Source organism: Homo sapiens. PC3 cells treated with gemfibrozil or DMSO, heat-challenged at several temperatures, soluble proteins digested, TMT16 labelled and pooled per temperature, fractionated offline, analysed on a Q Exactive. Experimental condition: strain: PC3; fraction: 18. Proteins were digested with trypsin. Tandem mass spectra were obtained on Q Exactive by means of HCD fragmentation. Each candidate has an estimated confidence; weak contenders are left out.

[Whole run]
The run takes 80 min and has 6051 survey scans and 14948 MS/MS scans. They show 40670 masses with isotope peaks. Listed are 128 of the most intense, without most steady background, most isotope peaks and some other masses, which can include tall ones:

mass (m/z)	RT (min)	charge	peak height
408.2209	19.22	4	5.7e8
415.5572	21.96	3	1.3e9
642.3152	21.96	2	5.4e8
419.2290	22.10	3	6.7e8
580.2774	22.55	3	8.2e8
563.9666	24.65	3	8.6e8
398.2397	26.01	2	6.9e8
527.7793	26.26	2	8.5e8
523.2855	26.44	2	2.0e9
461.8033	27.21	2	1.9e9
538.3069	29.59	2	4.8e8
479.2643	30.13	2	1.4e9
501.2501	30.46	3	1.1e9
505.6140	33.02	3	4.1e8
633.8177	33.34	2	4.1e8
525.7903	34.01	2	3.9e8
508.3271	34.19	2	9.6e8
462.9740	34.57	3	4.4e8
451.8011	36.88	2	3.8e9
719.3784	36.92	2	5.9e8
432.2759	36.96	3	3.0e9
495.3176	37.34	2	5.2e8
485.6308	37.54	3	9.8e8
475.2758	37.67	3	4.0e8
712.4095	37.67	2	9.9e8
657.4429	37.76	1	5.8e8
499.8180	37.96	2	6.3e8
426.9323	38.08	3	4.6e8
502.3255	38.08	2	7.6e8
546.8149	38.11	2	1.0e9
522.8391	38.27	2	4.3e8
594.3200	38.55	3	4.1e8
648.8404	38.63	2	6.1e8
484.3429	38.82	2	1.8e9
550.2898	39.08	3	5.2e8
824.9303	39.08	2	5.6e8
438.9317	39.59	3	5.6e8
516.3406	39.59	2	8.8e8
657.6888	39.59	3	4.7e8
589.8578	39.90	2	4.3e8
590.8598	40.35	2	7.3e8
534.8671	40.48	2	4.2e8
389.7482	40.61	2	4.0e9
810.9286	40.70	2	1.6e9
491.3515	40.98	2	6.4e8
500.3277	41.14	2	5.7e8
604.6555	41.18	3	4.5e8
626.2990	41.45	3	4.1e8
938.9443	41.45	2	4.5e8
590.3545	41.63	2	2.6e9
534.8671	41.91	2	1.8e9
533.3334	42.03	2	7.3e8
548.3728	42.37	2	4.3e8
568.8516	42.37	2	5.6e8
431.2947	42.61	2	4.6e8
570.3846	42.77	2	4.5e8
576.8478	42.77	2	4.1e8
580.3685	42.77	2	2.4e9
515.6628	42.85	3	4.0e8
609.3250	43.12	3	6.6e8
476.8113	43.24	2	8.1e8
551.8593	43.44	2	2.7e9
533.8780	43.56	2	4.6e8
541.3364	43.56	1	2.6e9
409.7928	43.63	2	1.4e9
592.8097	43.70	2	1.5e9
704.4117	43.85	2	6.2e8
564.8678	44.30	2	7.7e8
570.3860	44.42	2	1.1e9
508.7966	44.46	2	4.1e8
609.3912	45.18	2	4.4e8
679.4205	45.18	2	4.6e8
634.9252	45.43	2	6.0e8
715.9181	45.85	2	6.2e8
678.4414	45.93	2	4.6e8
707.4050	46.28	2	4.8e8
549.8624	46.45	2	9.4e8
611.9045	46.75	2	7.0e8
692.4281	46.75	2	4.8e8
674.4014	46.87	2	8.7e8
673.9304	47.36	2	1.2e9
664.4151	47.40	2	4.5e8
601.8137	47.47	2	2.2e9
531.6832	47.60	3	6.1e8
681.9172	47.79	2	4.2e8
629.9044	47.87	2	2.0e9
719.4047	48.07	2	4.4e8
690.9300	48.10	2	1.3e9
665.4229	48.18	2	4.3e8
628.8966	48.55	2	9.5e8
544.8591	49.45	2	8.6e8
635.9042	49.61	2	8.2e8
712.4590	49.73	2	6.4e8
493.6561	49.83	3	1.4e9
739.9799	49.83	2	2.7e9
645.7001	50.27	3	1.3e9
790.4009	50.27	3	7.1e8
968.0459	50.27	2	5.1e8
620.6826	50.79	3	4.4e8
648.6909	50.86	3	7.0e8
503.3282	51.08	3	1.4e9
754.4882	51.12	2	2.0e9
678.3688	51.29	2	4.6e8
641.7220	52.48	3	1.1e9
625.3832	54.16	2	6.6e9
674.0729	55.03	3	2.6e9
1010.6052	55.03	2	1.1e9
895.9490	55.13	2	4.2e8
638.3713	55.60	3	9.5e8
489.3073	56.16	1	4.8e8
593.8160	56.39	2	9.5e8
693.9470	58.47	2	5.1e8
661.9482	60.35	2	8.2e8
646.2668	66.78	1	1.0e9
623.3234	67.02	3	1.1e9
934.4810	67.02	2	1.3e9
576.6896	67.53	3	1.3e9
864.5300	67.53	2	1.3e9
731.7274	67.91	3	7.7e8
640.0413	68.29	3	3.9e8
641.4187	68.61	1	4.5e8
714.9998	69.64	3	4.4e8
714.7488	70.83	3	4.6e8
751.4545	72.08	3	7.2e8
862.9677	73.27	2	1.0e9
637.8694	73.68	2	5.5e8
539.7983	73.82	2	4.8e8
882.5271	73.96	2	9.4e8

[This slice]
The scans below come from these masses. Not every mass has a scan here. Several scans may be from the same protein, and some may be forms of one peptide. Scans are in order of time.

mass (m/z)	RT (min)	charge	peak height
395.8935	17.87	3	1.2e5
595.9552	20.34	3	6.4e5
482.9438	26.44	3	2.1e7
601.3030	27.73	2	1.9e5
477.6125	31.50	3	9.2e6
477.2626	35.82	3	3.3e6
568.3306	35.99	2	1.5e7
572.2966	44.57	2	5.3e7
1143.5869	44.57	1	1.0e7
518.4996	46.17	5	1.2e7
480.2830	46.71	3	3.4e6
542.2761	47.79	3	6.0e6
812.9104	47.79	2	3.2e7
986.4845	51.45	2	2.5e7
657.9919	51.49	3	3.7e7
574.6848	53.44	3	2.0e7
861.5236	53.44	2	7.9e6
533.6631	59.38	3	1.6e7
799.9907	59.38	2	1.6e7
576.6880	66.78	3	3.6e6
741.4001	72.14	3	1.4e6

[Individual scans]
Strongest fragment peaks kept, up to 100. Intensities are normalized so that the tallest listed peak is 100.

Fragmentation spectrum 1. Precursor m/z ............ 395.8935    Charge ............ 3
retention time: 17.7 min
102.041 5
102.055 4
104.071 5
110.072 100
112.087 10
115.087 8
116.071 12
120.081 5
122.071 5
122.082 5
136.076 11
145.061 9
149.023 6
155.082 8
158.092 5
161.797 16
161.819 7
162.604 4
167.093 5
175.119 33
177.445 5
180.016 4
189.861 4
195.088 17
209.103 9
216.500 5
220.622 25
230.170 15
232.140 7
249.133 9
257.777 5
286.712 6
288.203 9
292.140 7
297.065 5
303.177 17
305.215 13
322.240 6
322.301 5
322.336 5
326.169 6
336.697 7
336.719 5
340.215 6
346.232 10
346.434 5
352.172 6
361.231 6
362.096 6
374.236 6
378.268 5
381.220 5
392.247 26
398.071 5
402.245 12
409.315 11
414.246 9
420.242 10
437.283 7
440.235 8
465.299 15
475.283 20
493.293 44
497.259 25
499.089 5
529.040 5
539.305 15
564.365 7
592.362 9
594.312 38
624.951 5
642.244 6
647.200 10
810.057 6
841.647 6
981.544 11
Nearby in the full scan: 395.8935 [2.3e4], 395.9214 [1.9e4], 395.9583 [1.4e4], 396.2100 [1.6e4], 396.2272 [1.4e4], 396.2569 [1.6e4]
First choice: [+304.2071]-STVPGHAGR, very high
Protein: Purine nucleoside phosphorylase (PNP, P00491)
Peak identities: 175.12 is y(1)+ | 232.14 is y(2)+ | 303.18 is y(3)+ | 440.24 is y(4)+ | 220.62 is y(4)++ | 497.26 is y(5)+ | 249.13 is y(5)++ | 594.31 is y(6)+ | 392.25 is b(1)+ | 493.29 is b(2)+ | 592.36 is b(3)+ | 158.09 is y(1)-NH3+ | 475.28 is b(2)-H2O+ | 465.30 is a(2)+ | 564.37 is a(3)+ | 155.08 is PG internal | 167.09 is GH-CO internal | 195.09 is GH internal | 209.10 is HA internal | 292.14 is PGH internal | 110.07 is imm H | 112.09 is imm R-NH3 | 305.22 is whole tag

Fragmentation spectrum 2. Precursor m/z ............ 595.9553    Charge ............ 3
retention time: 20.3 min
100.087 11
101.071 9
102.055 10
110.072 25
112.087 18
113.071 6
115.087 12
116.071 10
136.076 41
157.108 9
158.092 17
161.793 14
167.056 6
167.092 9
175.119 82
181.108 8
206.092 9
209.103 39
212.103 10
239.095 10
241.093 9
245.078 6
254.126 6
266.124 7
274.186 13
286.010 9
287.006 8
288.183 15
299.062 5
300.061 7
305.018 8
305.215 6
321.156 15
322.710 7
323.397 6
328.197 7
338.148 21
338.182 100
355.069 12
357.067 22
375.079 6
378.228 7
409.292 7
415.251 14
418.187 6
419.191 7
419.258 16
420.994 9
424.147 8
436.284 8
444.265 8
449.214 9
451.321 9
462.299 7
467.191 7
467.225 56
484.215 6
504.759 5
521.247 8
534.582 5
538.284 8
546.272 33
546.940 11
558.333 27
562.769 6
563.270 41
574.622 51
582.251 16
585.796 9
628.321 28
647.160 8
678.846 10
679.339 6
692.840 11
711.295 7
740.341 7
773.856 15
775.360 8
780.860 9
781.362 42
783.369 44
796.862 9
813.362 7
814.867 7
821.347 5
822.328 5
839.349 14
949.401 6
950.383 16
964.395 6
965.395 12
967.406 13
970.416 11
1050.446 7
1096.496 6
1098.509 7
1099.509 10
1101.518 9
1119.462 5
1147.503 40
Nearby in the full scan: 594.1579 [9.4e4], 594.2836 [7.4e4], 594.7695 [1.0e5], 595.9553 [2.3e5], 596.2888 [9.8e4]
First choice: [+304.2071]-NRPM[+15.9949]QQEDEYR, very high
Protein: Autophagy-related protein 2 homolog B (ATG2B, Q96BY7)
Peak identities: 175.12 is y(1)+ | 338.18 is y(2)+ | 467.23 is y(3)+ | 582.25 is y(4)+ | 711.30 is y(5)+ | 839.35 is y(6)+ | 967.41 is y(7)+ | 419.26 is b(1)+ | 288.18 is b(2)++ | 538.28 is b(6)++ | 157.11 is y(1)-H2O+ | 158.09 is y(1)-NH3+ | 321.16 is y(2)-NH3+ | 449.21 is y(3)-H2O+ | 821.35 is y(6)-H2O+ | 822.33 is y(6)-NH3+ | 949.40 is y(7)-H2O+ | 950.38 is y(7)-NH3+ | 1050.45 is y(8)-CH4SO+ | 1147.50 is y(9)-CH4SO+ | 558.33 is b(2)-NH3+ | 328.20 is b(3)-NH3++ | 574.62 is precursor-CH4SO+++ | 101.07 is imm Q | 102.06 is imm E | 112.09 is imm R-NH3 | 136.08 is imm Y | 305.22 is whole tag

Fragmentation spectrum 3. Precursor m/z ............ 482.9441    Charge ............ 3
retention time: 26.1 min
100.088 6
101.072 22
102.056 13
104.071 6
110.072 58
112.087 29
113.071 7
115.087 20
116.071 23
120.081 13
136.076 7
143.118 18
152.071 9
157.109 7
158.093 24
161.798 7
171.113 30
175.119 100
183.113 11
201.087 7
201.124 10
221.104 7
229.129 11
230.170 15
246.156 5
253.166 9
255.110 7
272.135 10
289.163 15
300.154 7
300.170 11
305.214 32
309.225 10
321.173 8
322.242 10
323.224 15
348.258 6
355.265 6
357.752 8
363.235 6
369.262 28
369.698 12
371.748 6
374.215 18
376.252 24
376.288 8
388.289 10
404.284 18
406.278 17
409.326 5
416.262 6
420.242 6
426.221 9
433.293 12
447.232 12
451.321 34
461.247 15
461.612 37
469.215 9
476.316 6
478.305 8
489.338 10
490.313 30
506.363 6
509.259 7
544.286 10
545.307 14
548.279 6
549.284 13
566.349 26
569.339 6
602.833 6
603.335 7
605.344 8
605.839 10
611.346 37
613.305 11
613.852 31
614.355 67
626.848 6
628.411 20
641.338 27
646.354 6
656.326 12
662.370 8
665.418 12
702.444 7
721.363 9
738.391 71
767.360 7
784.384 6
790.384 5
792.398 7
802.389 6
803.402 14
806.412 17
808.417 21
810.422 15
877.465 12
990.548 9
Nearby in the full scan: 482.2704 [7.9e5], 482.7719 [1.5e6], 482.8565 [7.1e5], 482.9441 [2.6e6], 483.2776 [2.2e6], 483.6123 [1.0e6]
First choice: [+304.2071]-ALRPPM[+15.9949]SQAR, very high
Protein: Calcyphosin (CAPS, Q13938)
Peak identities: 175.12 is y(1)+ | 246.16 is y(2)+ | 374.22 is y(3)+ | 461.25 is y(4)+ | 802.39 is y(7)+ | 376.25 is b(1)+ | 489.34 is b(2)+ | 323.22 is b(3)++ | 371.75 is b(4)++ | 157.11 is y(1)-H2O+ | 158.09 is y(1)-NH3+ | 229.13 is y(2)-NH3+ | 544.29 is y(5)-CH4SO+ | 641.34 is y(6)-CH4SO+ | 738.39 is y(7)-CH4SO+ | 784.38 is y(7)-H2O+ | 628.41 is b(3)-NH3+ | 363.24 is b(4)-NH3++ | 348.26 is a(1)+ | 461.61 is precursor-CH4SO+++ | 101.07 is imm Q | 112.09 is imm R-NH3 | 305.21 is whole tag

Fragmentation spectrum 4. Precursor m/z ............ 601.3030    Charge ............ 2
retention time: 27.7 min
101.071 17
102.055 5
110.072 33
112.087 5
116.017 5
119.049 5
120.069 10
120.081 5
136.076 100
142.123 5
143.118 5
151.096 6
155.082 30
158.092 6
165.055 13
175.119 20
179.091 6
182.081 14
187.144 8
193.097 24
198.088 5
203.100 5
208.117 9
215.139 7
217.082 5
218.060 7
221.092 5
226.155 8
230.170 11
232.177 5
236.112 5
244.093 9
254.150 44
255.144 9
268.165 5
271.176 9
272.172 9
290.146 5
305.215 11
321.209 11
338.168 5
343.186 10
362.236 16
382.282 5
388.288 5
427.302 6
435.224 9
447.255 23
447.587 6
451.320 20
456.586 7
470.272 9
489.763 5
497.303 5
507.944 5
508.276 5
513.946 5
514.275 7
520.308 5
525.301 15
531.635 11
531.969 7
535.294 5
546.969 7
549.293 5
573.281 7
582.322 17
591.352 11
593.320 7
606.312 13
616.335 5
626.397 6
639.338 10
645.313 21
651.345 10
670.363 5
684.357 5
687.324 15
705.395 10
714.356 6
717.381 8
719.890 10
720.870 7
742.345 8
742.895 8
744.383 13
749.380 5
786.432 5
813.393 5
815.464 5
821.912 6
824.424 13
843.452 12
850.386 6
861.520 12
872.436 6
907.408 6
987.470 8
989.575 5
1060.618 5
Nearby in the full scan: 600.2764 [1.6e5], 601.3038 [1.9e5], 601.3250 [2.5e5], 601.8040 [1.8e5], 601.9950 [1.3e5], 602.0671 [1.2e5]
First choice: no peptide assigned

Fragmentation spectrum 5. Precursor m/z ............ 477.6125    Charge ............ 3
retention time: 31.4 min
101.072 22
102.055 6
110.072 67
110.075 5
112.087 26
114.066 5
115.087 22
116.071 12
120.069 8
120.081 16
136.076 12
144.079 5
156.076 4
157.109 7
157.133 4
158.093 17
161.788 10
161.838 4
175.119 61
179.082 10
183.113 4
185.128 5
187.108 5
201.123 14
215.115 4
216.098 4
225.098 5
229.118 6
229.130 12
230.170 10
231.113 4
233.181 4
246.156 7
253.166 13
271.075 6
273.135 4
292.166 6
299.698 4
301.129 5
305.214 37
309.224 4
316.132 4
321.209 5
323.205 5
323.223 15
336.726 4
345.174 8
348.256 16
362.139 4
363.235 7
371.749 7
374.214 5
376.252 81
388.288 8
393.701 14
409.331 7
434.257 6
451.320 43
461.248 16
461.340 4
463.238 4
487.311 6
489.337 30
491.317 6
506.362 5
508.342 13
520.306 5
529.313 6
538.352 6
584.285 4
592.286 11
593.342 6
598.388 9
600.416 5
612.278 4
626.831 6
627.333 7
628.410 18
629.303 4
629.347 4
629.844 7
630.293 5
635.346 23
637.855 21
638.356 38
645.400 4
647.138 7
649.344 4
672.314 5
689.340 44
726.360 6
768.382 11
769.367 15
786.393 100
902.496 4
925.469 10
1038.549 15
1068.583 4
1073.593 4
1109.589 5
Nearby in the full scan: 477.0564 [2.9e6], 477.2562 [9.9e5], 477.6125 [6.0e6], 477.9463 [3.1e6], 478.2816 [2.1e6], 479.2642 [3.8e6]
Against scan 3, this peptide measures about 15.99 Da lighter. The peaks in common include that scan's b(1)+, b(2)+, b(3)++, b(4)++, y(1)+, y(2)+, y(3)+ and y(4)+. Shifted by that mass: that scan's y(7)+ to 786.39.
First choice: [+304.2071]-ALRPPMSQAR, very high
Protein: Calcyphosin (CAPS, Q13938)
Peak identities: 175.12 is y(1)+ | 246.16 is y(2)+ | 374.21 is y(3)+ | 461.25 is y(4)+ | 592.29 is y(5)+ | 689.34 is y(6)+ | 345.17 is y(6)++ | 786.39 is y(7)+ | 393.70 is y(7)++ | 376.25 is b(1)+ | 489.34 is b(2)+ | 323.22 is b(3)++ | 371.75 is b(4)++ | 529.31 is b(7)++ | 593.34 is b(8)++ | 157.11 is y(1)-H2O+ | 158.09 is y(1)-NH3+ | 229.13 is y(2)-NH3+ | 672.31 is y(6)-NH3+ | 768.38 is y(7)-H2O+ | 769.37 is y(7)-NH3+ | 925.47 is y(8)-NH3+ | 463.24 is y(8)-NH3++ | 1038.55 is y(9)-NH3+ | 628.41 is b(3)-NH3+ | 363.24 is b(4)-NH3++ | 520.31 is b(7)-H2O++ | 348.26 is a(1)+ | 461.34 is a(2)+ | 216.10 is SQ internal | 316.13 is PMS internal | 612.28 is PPMSQA internal | 101.07 is imm Q | 112.09 is imm R-NH3 | 305.21 is whole tag

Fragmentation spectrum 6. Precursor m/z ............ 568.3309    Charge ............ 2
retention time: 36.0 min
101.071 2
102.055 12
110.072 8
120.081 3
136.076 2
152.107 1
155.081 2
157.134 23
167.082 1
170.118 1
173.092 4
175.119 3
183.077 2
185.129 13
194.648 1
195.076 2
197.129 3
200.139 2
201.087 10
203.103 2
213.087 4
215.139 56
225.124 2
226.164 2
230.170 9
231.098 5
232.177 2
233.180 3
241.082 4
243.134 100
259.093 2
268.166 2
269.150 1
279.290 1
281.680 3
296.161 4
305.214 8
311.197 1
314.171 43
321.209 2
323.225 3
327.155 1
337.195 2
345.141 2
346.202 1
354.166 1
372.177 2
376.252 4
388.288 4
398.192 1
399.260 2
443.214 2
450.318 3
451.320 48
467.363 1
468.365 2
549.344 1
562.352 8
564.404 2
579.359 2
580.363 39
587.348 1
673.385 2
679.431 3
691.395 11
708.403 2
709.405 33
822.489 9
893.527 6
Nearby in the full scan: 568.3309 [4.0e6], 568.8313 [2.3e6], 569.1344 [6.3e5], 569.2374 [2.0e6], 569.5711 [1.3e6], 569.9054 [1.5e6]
First choice: LEALEEK[+304.2071], high
Protein: Histidine--tRNA ligase, cytoplasmic (HARS1, P12081) (or a close relative)
Peak identities: 451.32 is y(1)+ | 580.36 is y(2)+ | 709.41 is y(3)+ | 822.49 is y(4)+ | 893.53 is y(5)+ | 243.13 is b(2)+ | 314.17 is b(3)+ | 562.35 is y(2)-H2O+ | 691.40 is y(3)-H2O+ | 225.12 is b(2)-H2O+ | 296.16 is b(3)-H2O+ | 215.14 is a(2)+ | 157.13 is AL-CO internal | 173.09 is EA-CO internal | 183.08 is EA-H2O internal | 185.13 is AL internal | 201.09 is EA internal | 231.10 is EE-CO internal | 241.08 is EE-H2O internal | 259.09 is EE internal | 354.17 is LEE-H2O internal | 372.18 is LEE internal | 443.21 is EALE internal | 102.06 is imm E | 305.21 is whole tag

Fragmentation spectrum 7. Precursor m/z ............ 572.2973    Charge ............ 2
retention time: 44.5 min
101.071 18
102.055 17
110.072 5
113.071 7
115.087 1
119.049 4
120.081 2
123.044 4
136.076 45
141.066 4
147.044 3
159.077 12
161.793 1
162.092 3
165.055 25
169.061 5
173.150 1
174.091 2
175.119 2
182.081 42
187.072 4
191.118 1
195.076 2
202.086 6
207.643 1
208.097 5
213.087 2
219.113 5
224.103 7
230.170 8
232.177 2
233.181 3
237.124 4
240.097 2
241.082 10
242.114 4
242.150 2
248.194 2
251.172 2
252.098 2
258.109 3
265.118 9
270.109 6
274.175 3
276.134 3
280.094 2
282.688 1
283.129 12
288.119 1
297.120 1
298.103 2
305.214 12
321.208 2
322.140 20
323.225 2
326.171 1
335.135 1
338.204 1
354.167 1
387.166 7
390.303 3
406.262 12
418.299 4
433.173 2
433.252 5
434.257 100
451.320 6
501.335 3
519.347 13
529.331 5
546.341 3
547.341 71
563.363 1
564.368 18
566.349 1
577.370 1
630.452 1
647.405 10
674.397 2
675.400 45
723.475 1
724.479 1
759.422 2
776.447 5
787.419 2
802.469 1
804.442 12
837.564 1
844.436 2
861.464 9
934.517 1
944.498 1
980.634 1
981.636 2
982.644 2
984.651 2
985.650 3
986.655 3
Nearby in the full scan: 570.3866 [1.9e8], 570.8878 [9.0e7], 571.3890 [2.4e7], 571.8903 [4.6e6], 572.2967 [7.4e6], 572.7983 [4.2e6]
First choice: [+304.2071]-ELQEGTY, very high
Protein: Purine nucleoside phosphorylase (PNP, P00491)
Peak identities: 182.08 is y(1)+ | 283.13 is y(2)+ | 434.26 is b(1)+ | 547.34 is b(2)+ | 675.40 is b(3)+ | 804.44 is b(4)+ | 861.46 is b(5)+ | 265.12 is y(2)-H2O+ | 322.14 is y(3)-H2O+ | 529.33 is b(2)-H2O+ | 787.42 is b(4)-NH3+ | 844.44 is b(5)-NH3+ | 944.50 is b(6)-H2O+ | 406.26 is a(1)+ | 519.35 is a(2)+ | 647.41 is a(3)+ | 776.45 is a(4)+ | 141.07 is GT-H2O internal | 159.08 is GT internal | 169.06 is EG-H2O internal | 187.07 is EG internal | 240.10 is QE-H2O internal | 242.15 is LQ internal | 258.11 is QE internal | 270.11 is EGT-H2O internal | 288.12 is EGT internal | 101.07 is imm Q | 102.06 is imm E | 136.08 is imm Y | 305.21 is whole tag

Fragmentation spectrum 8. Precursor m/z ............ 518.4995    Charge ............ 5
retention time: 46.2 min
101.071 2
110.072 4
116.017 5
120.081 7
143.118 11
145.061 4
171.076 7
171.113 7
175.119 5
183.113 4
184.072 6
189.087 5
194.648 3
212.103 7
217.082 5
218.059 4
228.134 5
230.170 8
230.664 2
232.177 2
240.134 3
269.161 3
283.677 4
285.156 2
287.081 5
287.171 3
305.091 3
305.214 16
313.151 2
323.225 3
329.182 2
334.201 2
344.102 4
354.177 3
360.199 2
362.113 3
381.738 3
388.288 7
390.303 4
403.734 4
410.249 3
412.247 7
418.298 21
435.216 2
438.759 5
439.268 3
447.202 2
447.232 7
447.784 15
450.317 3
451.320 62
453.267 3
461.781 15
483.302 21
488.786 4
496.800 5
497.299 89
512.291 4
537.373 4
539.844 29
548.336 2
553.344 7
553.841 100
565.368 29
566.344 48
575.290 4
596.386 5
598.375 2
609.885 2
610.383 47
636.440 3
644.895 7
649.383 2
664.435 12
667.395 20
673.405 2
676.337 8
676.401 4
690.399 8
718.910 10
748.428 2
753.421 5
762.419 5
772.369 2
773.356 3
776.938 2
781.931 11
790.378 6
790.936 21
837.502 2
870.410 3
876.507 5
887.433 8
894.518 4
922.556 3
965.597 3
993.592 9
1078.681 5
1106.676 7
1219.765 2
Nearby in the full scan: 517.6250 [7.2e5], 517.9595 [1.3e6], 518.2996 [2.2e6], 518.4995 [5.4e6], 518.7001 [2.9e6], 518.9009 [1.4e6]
First choice: [+304.2071]-HRPQVAIIC[+57.0215]GSGLGGLTDK[+304.2071] isolated at M+1, very high
Protein: Purine nucleoside phosphorylase (PNP, P00491)
Peak identities: 451.32 is y(1)+ | 566.34 is y(2)+ | 283.68 is y(2)++ | 667.40 is y(3)+ | 334.20 is y(3)++ | 837.50 is y(5)+ | 894.52 is y(6)+ | 598.38 is b(2)+ | 412.25 is b(4)++ | 922.56 is b(5)+ | 461.78 is b(5)++ | 993.59 is b(6)+ | 497.30 is b(6)++ | 1106.68 is b(7)+ | 553.84 is b(7)++ | 1219.77 is b(8)+ | 610.38 is b(8)++ | 690.40 is b(9)++ | 718.91 is b(10)++ | 762.42 is b(11)++ | 790.94 is b(12)++ | 548.34 is y(2)-H2O+ | 649.38 is y(3)-H2O+ | 381.74 is y(4)-H2O++ | 410.25 is y(5)-H2O++ | 876.51 is y(6)-H2O+ | 438.76 is y(6)-H2O++ | 403.73 is b(4)-NH3++ | 453.27 is b(5)-NH3++ | 488.79 is b(6)-NH3++ | 753.42 is b(11)-H2O++ | 781.93 is b(12)-H2O++ | 965.60 is a(6)+ | 1078.68 is a(7)+ | 143.12 is VA-CO internal | 145.06 is GS internal | 171.11 is VA internal | 189.09 is TD-CO internal | 217.08 is TD internal | 218.06 is C[+57.0215]G internal | 228.13 is QV internal | 285.16 is GLGG internal | 287.08 is C[+57.0215]GS-H2O internal | 305.09 is C[+57.0215]GS internal | 329.18 is GGLT internal | 362.11 is C[+57.0215]GSG internal | 101.07 is imm Q | 110.07 is imm H | 305.21 is whole tag

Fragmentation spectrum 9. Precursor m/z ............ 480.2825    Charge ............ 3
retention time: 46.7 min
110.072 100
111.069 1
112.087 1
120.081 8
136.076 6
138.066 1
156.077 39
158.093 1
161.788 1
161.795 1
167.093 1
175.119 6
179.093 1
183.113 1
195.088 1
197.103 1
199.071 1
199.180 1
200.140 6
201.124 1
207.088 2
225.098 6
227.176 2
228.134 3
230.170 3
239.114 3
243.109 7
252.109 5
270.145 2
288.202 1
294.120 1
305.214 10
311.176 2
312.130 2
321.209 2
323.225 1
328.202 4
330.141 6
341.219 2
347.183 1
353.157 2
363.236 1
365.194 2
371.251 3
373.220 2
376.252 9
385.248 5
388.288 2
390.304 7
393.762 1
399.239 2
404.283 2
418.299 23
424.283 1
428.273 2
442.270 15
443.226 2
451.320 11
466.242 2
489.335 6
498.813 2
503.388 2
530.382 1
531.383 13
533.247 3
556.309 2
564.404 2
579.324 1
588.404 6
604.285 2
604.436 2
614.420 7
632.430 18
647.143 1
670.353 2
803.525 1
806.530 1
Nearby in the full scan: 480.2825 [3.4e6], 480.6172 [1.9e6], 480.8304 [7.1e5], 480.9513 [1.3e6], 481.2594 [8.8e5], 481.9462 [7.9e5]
First choice: [+304.2071]-LLTHNLLSSH, very high
Protein: Multifunctional methyltransferase subunit TRM112-like protein (TRMT112, Q9UI30)
Peak identities: 156.08 is y(1)+ | 243.11 is y(2)+ | 330.14 is y(3)+ | 443.23 is y(4)+ | 556.31 is y(5)+ | 670.35 is y(6)+ | 418.30 is b(1)+ | 531.38 is b(2)+ | 632.43 is b(3)+ | 385.25 is b(4)++ | 442.27 is b(5)++ | 498.81 is b(6)++ | 138.07 is y(1)-H2O+ | 225.10 is y(2)-H2O+ | 312.13 is y(3)-H2O+ | 614.42 is b(3)-H2O+ | 390.30 is a(1)+ | 503.39 is a(2)+ | 604.44 is a(3)+ | 183.11 is LS-H2O internal | 199.18 is LL-CO internal | 200.14 is NL-CO internal | 201.12 is LS internal | 227.18 is LL internal | 228.13 is NL internal | 239.11 is TH internal | 252.11 is HN internal | 341.22 is NLL internal | 353.16 is THN internal | 365.19 is HNL internal | 466.24 is LTHN internal | 110.07 is imm H | 305.21 is whole tag

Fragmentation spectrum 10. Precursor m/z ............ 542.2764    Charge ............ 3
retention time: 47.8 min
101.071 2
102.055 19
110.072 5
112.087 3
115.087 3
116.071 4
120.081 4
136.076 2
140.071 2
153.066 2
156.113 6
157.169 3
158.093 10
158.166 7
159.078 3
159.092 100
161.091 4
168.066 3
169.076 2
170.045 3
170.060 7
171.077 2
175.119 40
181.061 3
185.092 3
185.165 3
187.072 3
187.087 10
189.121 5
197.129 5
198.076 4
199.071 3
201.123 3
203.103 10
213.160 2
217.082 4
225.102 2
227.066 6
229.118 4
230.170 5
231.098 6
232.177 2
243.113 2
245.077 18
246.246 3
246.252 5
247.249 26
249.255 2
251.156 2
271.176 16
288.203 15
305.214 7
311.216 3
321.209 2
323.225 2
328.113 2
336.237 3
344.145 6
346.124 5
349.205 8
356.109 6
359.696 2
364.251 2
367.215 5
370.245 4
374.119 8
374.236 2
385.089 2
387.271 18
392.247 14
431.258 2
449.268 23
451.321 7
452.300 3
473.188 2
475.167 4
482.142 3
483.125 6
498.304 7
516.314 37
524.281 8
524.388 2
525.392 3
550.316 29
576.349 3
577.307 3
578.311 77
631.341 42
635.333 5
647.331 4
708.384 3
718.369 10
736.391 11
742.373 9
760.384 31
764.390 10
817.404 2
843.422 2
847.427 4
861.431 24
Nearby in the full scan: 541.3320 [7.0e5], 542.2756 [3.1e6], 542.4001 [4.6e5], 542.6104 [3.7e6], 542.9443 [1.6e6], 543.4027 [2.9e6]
First choice: [+304.2071]-SGEWTEDEVLR, very high
Protein: Calcyphosin (CAPS, Q13938)
Peak identities: 175.12 is y(1)+ | 288.20 is y(2)+ | 387.27 is y(3)+ | 516.31 is y(4)+ | 631.34 is y(5)+ | 760.38 is y(6)+ | 861.43 is y(7)+ | 392.25 is b(1)+ | 449.27 is b(2)+ | 578.31 is b(3)+ | 764.39 is b(4)+ | 158.09 is y(1)-NH3+ | 271.18 is y(2)-NH3+ | 370.25 is y(3)-NH3+ | 498.30 is y(4)-H2O+ | 742.37 is y(6)-H2O+ | 843.42 is y(7)-H2O+ | 431.26 is b(2)-H2O+ | 847.43 is b(5)-H2O+ | 364.25 is a(1)+ | 550.32 is a(3)+ | 736.39 is a(4)+ | 159.08 is GE-CO internal | 185.17 is VL-CO internal | 187.07 is GE internal | 201.12 is EV-CO internal | 203.10 is TE-CO internal | 213.16 is VL internal | 217.08 is ED-CO internal | 227.07 is ED-H2O internal | 229.12 is EV internal | 231.10 is TE internal | 245.08 is ED internal | 328.11 is TED-H2O internal | 344.15 is DEV internal | 346.12 is TED internal | 356.11 is EDE-H2O internal | 374.12 is EDE internal | 473.19 is EDEV internal | 475.17 is TEDE internal | 102.06 is imm E | 112.09 is imm R-NH3 | 159.09 is imm W | 305.21 is whole tag

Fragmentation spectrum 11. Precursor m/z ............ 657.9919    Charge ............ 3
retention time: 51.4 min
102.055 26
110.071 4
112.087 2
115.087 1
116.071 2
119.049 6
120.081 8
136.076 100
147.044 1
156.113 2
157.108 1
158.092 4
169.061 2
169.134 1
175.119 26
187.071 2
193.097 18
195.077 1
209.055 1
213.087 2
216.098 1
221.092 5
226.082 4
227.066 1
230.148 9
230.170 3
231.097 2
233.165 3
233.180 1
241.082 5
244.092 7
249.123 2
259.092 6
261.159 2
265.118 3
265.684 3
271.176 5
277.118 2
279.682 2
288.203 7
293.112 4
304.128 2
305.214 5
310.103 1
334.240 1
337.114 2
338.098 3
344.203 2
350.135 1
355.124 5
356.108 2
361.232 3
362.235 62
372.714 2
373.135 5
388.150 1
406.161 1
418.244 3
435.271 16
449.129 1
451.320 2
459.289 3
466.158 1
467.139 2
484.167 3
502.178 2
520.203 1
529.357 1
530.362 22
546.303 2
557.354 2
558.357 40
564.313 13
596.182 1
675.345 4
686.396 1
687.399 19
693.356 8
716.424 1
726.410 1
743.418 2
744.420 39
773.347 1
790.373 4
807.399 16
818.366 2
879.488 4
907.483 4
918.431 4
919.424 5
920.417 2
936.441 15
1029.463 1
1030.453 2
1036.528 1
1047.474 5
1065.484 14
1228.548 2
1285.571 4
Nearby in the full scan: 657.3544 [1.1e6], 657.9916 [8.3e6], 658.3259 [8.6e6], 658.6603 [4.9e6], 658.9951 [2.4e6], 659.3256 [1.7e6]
First choice: [+304.2071]-GPVEGYEENEEFLR, very high
Protein: Multifunctional methyltransferase subunit TRM112-like protein (TRMT112, Q9UI30)
Peak identities: 175.12 is y(1)+ | 288.20 is y(2)+ | 435.27 is y(3)+ | 564.31 is y(4)+ | 693.36 is y(5)+ | 807.40 is y(6)+ | 936.44 is y(7)+ | 1065.48 is y(8)+ | 1228.55 is y(9)+ | 1285.57 is y(10)+ | 362.24 is b(1)+ | 459.29 is b(2)+ | 558.36 is b(3)+ | 687.40 is b(4)+ | 744.42 is b(5)+ | 907.48 is b(6)+ | 1036.53 is b(7)+ | 157.11 is y(1)-H2O+ | 158.09 is y(1)-NH3+ | 271.18 is y(2)-NH3+ | 418.24 is y(3)-NH3+ | 546.30 is y(4)-H2O+ | 675.35 is y(5)-H2O+ | 790.37 is y(6)-NH3+ | 918.43 is y(7)-H2O+ | 1047.47 is y(8)-H2O+ | 726.41 is b(5)-H2O+ | 334.24 is a(1)+ | 530.36 is a(3)+ | 716.42 is a(5)+ | 879.49 is a(6)+ | 169.06 is EG-H2O internal | 187.07 is EG internal | 193.10 is GY-CO internal | 216.10 is EN-CO internal | 221.09 is GY internal | 226.08 is EN-H2O internal | 231.10 is EE-CO internal | 233.17 is FL-CO internal | 241.08 is EE-H2O internal | 244.09 is EN internal | 249.12 is EF-CO internal | 259.09 is EE internal | 261.16 is FL internal | 265.12 is YE-CO internal | 277.12 is EF internal | 293.11 is YE internal | 350.14 is EGY internal | 355.12 is EEN-H2O internal | 373.14 is EEN internal | 388.15 is EEF-H2O internal | 406.16 is EEF internal | 502.18 is EENE internal | 520.20 is NEEF internal | 102.06 is imm E | 112.09 is imm R-NH3 | 120.08 is imm F | 136.08 is imm Y | 305.21 is whole tag

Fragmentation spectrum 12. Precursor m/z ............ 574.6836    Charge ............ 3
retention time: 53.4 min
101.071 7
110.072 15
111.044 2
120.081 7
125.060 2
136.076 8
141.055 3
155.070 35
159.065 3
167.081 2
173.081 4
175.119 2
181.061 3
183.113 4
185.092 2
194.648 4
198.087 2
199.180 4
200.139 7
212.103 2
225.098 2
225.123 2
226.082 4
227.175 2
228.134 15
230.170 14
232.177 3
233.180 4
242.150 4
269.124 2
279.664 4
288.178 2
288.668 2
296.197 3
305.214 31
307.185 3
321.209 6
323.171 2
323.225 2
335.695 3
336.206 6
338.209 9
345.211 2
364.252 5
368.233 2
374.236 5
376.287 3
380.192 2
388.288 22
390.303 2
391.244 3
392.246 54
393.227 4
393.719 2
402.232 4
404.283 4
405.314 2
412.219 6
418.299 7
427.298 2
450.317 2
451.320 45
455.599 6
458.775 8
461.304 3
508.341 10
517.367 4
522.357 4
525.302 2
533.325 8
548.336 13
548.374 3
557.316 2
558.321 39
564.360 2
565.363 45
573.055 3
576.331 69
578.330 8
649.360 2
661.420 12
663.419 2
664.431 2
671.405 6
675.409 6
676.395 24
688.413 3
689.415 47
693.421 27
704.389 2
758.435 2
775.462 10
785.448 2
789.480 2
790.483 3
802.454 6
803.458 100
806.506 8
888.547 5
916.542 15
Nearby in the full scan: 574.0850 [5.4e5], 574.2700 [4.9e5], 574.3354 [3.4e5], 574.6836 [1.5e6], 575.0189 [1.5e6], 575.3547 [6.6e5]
First choice: [+304.2071]-SPSLNLLQNK[+304.2071], very high
Protein: Receptor-interacting serine/threonine-protein kinase 2 (RIPK2, O43353)
Peak identities: 451.32 is y(1)+ | 565.36 is y(2)+ | 693.42 is y(3)+ | 806.51 is y(4)+ | 392.25 is b(1)+ | 576.33 is b(3)+ | 689.42 is b(4)+ | 803.46 is b(5)+ | 916.54 is b(6)+ | 675.41 is y(3)-H2O+ | 676.40 is y(3)-NH3+ | 789.48 is y(4)-NH3+ | 558.32 is b(3)-H2O+ | 671.41 is b(4)-H2O+ | 785.45 is b(5)-H2O+ | 364.25 is a(1)+ | 461.30 is a(2)+ | 548.34 is a(3)+ | 661.42 is a(4)+ | 775.46 is a(5)+ | 888.55 is a(6)+ | 167.08 is PS-H2O internal | 185.09 is PS internal | 199.18 is LL-CO internal | 200.14 is LN-CO internal | 227.18 is LL internal | 228.13 is LN internal | 242.15 is LQ internal | 412.22 is PSLN internal | 525.30 is PSLNL internal | 101.07 is imm Q | 305.21 is whole tag

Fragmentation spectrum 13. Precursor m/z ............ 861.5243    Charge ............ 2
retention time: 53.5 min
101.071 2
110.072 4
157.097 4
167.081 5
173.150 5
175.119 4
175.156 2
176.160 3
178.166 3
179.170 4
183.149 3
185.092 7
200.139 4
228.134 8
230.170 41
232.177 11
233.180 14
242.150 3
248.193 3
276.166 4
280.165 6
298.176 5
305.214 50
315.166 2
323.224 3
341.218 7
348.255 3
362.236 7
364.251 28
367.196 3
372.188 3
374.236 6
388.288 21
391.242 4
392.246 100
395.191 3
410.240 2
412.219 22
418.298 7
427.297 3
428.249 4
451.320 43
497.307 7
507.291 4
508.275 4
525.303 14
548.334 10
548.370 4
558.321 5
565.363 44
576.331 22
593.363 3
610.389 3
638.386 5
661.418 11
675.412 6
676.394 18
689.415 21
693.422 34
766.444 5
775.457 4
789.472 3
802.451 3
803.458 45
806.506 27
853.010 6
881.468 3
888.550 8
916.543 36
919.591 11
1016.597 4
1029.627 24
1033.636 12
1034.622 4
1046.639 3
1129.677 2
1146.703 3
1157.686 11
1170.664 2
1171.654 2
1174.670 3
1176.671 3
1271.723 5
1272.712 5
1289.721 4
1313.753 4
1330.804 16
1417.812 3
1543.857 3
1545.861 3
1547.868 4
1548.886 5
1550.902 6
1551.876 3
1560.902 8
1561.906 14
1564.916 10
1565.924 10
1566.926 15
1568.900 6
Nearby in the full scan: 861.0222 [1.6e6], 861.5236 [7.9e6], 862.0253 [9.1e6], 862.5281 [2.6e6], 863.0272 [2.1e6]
The same neutral mass as scan 12, at another charge and at about the same time. The peaks in common include that scan's b(3)+, b(4)+, b(5)+, b(6)+, y(1)+, y(2)+, y(3)+ and y(4)+.
First choice: [+304.2071]-SPSLNLLQNK[+304.2071], very high
Protein: Receptor-interacting serine/threonine-protein kinase 2 (RIPK2, O43353)
Peak identities: 451.32 is y(1)+ | 565.36 is y(2)+ | 693.42 is y(3)+ | 806.51 is y(4)+ | 919.59 is y(5)+ | 1033.64 is y(6)+ | 1330.80 is y(9)+ | 392.25 is b(1)+ | 576.33 is b(3)+ | 689.42 is b(4)+ | 803.46 is b(5)+ | 916.54 is b(6)+ | 1029.63 is b(7)+ | 1157.69 is b(8)+ | 1271.72 is b(9)+ | 675.41 is y(3)-H2O+ | 676.39 is y(3)-NH3+ | 789.47 is y(4)-NH3+ | 558.32 is b(3)-H2O+ | 364.25 is a(1)+ | 548.33 is a(3)+ | 661.42 is a(4)+ | 888.55 is a(6)+ | 853.01 is precursor-NH3++ | 157.10 is PS-CO internal | 167.08 is PS-H2O internal | 185.09 is PS internal | 200.14 is LN-CO internal | 228.13 is LN internal | 242.15 is LQ internal | 280.17 is PSL-H2O internal | 298.18 is PSL internal | 315.17 is SLN internal | 341.22 is LNL internal | 412.22 is PSLN internal | 428.25 is SLNL internal | 525.30 is PSLNL internal | 638.39 is PSLNLL internal | 101.07 is imm Q | 305.21 is whole tag

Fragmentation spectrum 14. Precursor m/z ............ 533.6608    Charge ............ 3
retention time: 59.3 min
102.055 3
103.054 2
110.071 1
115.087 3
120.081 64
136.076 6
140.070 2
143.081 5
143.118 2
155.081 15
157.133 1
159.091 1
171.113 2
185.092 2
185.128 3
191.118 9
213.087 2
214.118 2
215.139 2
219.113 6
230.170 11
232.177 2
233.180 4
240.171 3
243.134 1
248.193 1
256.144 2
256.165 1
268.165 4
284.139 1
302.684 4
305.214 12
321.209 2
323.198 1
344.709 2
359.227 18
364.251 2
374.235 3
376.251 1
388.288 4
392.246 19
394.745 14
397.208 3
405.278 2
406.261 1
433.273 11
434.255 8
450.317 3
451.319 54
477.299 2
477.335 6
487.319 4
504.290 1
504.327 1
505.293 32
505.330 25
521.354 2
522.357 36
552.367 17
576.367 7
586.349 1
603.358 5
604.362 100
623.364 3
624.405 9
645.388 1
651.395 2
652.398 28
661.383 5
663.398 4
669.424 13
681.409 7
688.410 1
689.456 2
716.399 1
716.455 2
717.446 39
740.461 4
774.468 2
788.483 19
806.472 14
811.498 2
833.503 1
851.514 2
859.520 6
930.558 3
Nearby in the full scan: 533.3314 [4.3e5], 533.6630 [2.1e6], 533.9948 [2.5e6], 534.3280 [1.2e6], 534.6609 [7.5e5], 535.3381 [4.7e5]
First choice: [+304.2071]-EAVIAAAFAK[+304.2071], high
Protein: Calcyphosin (CAPS, Q13938)
Peak identities: 451.32 is y(1)+ | 522.36 is y(2)+ | 669.42 is y(3)+ | 740.46 is y(4)+ | 811.50 is y(5)+ | 434.26 is b(1)+ | 505.29 is b(2)+ | 604.36 is b(3)+ | 717.45 is b(4)+ | 788.48 is b(5)+ | 859.52 is b(6)+ | 930.56 is b(7)+ | 505.33 is y(2)-NH3+ | 652.40 is y(3)-NH3+ | 586.35 is b(3)-H2O+ | 477.30 is a(2)+ | 576.37 is a(3)+ | 115.09 is AA-CO internal | 143.08 is AA internal | 143.12 is AV-CO internal | 157.13 is IA-CO internal | 171.11 is AV internal | 185.13 is IA internal | 191.12 is AF-CO internal | 214.12 is AAA internal | 219.11 is AF internal | 256.17 is IAA internal | 102.06 is imm E | 120.08 is imm F | 305.21 is whole tag

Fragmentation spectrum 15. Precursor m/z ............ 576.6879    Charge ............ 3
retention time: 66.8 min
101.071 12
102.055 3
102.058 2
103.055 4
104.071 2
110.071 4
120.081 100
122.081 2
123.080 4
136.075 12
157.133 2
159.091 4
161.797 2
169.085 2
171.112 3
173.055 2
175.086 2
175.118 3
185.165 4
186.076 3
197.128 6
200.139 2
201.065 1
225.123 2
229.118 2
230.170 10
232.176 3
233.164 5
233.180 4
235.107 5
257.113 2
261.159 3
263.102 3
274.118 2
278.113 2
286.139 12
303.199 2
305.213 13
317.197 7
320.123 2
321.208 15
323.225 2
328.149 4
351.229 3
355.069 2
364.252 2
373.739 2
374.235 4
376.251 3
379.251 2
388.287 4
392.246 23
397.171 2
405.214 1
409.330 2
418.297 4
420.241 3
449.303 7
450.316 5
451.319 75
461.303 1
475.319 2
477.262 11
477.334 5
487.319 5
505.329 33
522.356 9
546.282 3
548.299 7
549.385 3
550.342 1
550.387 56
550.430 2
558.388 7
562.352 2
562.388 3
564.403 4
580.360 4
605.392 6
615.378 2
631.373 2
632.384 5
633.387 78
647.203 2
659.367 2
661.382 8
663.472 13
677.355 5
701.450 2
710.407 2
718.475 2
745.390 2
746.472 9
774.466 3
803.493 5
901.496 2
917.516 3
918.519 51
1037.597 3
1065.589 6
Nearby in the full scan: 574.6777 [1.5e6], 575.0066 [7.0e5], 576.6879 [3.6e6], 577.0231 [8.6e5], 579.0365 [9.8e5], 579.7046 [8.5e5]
First choice: [+304.2071]-SLQIGDFLVK[+304.2071], very high
Protein: Histidine--tRNA ligase, cytoplasmic (HARS1, P12081)
Peak identities: 451.32 is y(1)+ | 550.39 is y(2)+ | 663.47 is y(3)+ | 392.25 is b(1)+ | 505.33 is b(2)+ | 633.39 is b(3)+ | 746.47 is b(4)+ | 803.49 is b(5)+ | 918.52 is b(6)+ | 1065.59 is b(7)+ | 487.32 is b(2)-H2O+ | 615.38 is b(3)-H2O+ | 901.50 is b(6)-NH3+ | 364.25 is a(1)+ | 477.33 is a(2)+ | 605.39 is a(3)+ | 718.48 is a(4)+ | 1037.60 is a(7)+ | 171.11 is IG internal | 173.06 is GD internal | 233.16 is FL-CO internal | 235.11 is DF-CO internal | 261.16 is FL internal | 263.10 is DF internal | 286.14 is IGD internal | 320.12 is GDF internal | 101.07 is imm Q | 120.08 is imm F | 305.21 is whole tag

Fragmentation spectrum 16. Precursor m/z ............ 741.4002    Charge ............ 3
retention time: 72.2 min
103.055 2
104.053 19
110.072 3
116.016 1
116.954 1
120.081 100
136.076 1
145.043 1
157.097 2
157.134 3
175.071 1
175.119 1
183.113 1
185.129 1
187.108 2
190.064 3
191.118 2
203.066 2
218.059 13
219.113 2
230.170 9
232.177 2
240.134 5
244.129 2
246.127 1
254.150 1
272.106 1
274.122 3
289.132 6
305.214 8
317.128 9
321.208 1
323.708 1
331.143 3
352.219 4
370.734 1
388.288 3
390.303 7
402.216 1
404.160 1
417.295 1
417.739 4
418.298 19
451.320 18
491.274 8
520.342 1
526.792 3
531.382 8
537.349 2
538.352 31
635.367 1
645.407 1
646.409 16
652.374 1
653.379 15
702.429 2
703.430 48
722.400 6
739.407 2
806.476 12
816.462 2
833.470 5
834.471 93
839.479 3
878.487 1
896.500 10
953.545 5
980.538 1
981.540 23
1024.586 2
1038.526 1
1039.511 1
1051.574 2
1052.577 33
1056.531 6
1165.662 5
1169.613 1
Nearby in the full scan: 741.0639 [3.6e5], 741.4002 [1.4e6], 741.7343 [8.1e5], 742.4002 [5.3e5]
First choice: [+304.2071]-ILDGMFAIC[+57.0215]GVSDSK[+304.2071] isolated at M+1, very high
Protein: Histidine--tRNA ligase, cytoplasmic (HARS1, P12081)
Peak identities: 451.32 is y(1)+ | 538.35 is y(2)+ | 653.38 is y(3)+ | 839.48 is y(5)+ | 896.50 is y(6)+ | 1056.53 is y(7)+ | 1169.61 is y(8)+ | 418.30 is b(1)+ | 531.38 is b(2)+ | 646.41 is b(3)+ | 703.43 is b(4)+ | 834.47 is b(5)+ | 981.54 is b(6)+ | 1052.58 is b(7)+ | 1165.66 is b(8)+ | 520.34 is y(2)-H2O+ | 635.37 is y(3)-H2O+ | 722.40 is y(4)-H2O+ | 878.49 is y(6)-H2O+ | 1038.53 is y(7)-H2O+ | 1039.51 is y(7)-NH3+ | 816.46 is b(5)-H2O+ | 390.30 is a(1)+ | 806.48 is a(5)+ | 953.55 is a(6)+ | 1024.59 is a(7)+ | 157.10 is GV internal | 157.13 is AI-CO internal | 175.07 is SD-CO internal | 185.13 is AI internal | 187.11 is VS internal | 190.06 is C[+57.0215]G-CO internal | 191.12 is FA-CO internal | 203.07 is SD internal | 218.06 is C[+57.0215]G internal | 219.11 is FA internal | 244.13 is GVS internal | 246.13 is IC[+57.0215]-CO internal | 274.12 is IC[+57.0215] internal | 317.13 is C[+57.0215]GV internal | 331.14 is IC[+57.0215]G internal | 404.16 is C[+57.0215]GVS internal | 104.05 is imm M | 120.08 is imm F | 305.21 is whole tag

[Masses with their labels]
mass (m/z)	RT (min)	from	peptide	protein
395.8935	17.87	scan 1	[+304.2071]-STVPGHAGR	PNP
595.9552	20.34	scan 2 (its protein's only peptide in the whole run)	[+304.2071]-NRPM[+15.9949]QQEDEYR	ATG2B (rests on one peptide)
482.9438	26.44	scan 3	[+304.2071]-ALRPPM[+15.9949]SQAR	CAPS
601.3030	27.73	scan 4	unassigned	-
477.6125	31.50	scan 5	[+304.2071]-ALRPPMSQAR	CAPS
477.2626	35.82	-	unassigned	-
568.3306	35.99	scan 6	LEALEEK[+304.2071]	HARS1 (or a close relative)
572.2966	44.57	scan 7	[+304.2071]-ELQEGTY	PNP
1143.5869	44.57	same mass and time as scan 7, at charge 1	[+304.2071]-ELQEGTY	PNP
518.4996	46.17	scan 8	[+304.2071]-HRPQVAIIC[+57.0215]GSGLGGLTDK[+304.2071] isolated at M+1	PNP
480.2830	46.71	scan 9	[+304.2071]-LLTHNLLSSH	TRMT112
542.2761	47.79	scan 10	[+304.2071]-SGEWTEDEVLR	CAPS
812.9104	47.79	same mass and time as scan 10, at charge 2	[+304.2071]-SGEWTEDEVLR	CAPS
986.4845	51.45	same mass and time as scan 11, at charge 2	[+304.2071]-GPVEGYEENEEFLR	TRMT112
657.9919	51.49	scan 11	[+304.2071]-GPVEGYEENEEFLR	TRMT112
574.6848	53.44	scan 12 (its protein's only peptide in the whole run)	[+304.2071]-SPSLNLLQNK[+304.2071]	RIPK2 (rests on one peptide)
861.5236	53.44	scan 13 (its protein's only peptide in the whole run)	[+304.2071]-SPSLNLLQNK[+304.2071]	RIPK2 (rests on one peptide)
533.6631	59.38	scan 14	[+304.2071]-EAVIAAAFAK[+304.2071]	CAPS
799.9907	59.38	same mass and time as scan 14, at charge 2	[+304.2071]-EAVIAAAFAK[+304.2071]	CAPS
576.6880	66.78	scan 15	[+304.2071]-SLQIGDFLVK[+304.2071]	HARS1
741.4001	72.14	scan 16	[+304.2071]-ILDGMFAIC[+57.0215]GVSDSK[+304.2071] isolated at M+1	HARS1

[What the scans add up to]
- Scans 1, 7 and 8: 3 peptides of Purine nucleoside phosphorylase (PNP, P00491). These scans cover residues 23-41, 59-67 and 186-192 of its 289 residues.
- Scans 3, 5, 10 and 14: 3 peptides of Calcyphosin (CAPS, Q13938). These scans cover residues 171-190 and 218-228 of its 275 residues.
- Scans 6, 15 and 16: 3 peptides of Histidine--tRNA ligase, cytoplasmic (HARS1, P12081). These scans cover residues 201-210, 216-230 and 397-403 of its 509 residues. 1 of the peptides could also come from a close relative.
- Scans 9 and 11: 2 peptides of Multifunctional methyltransferase subunit TRM112-like protein (TRMT112, Q9UI30). These scans cover residues 3-12 and 69-82 of its 125 residues.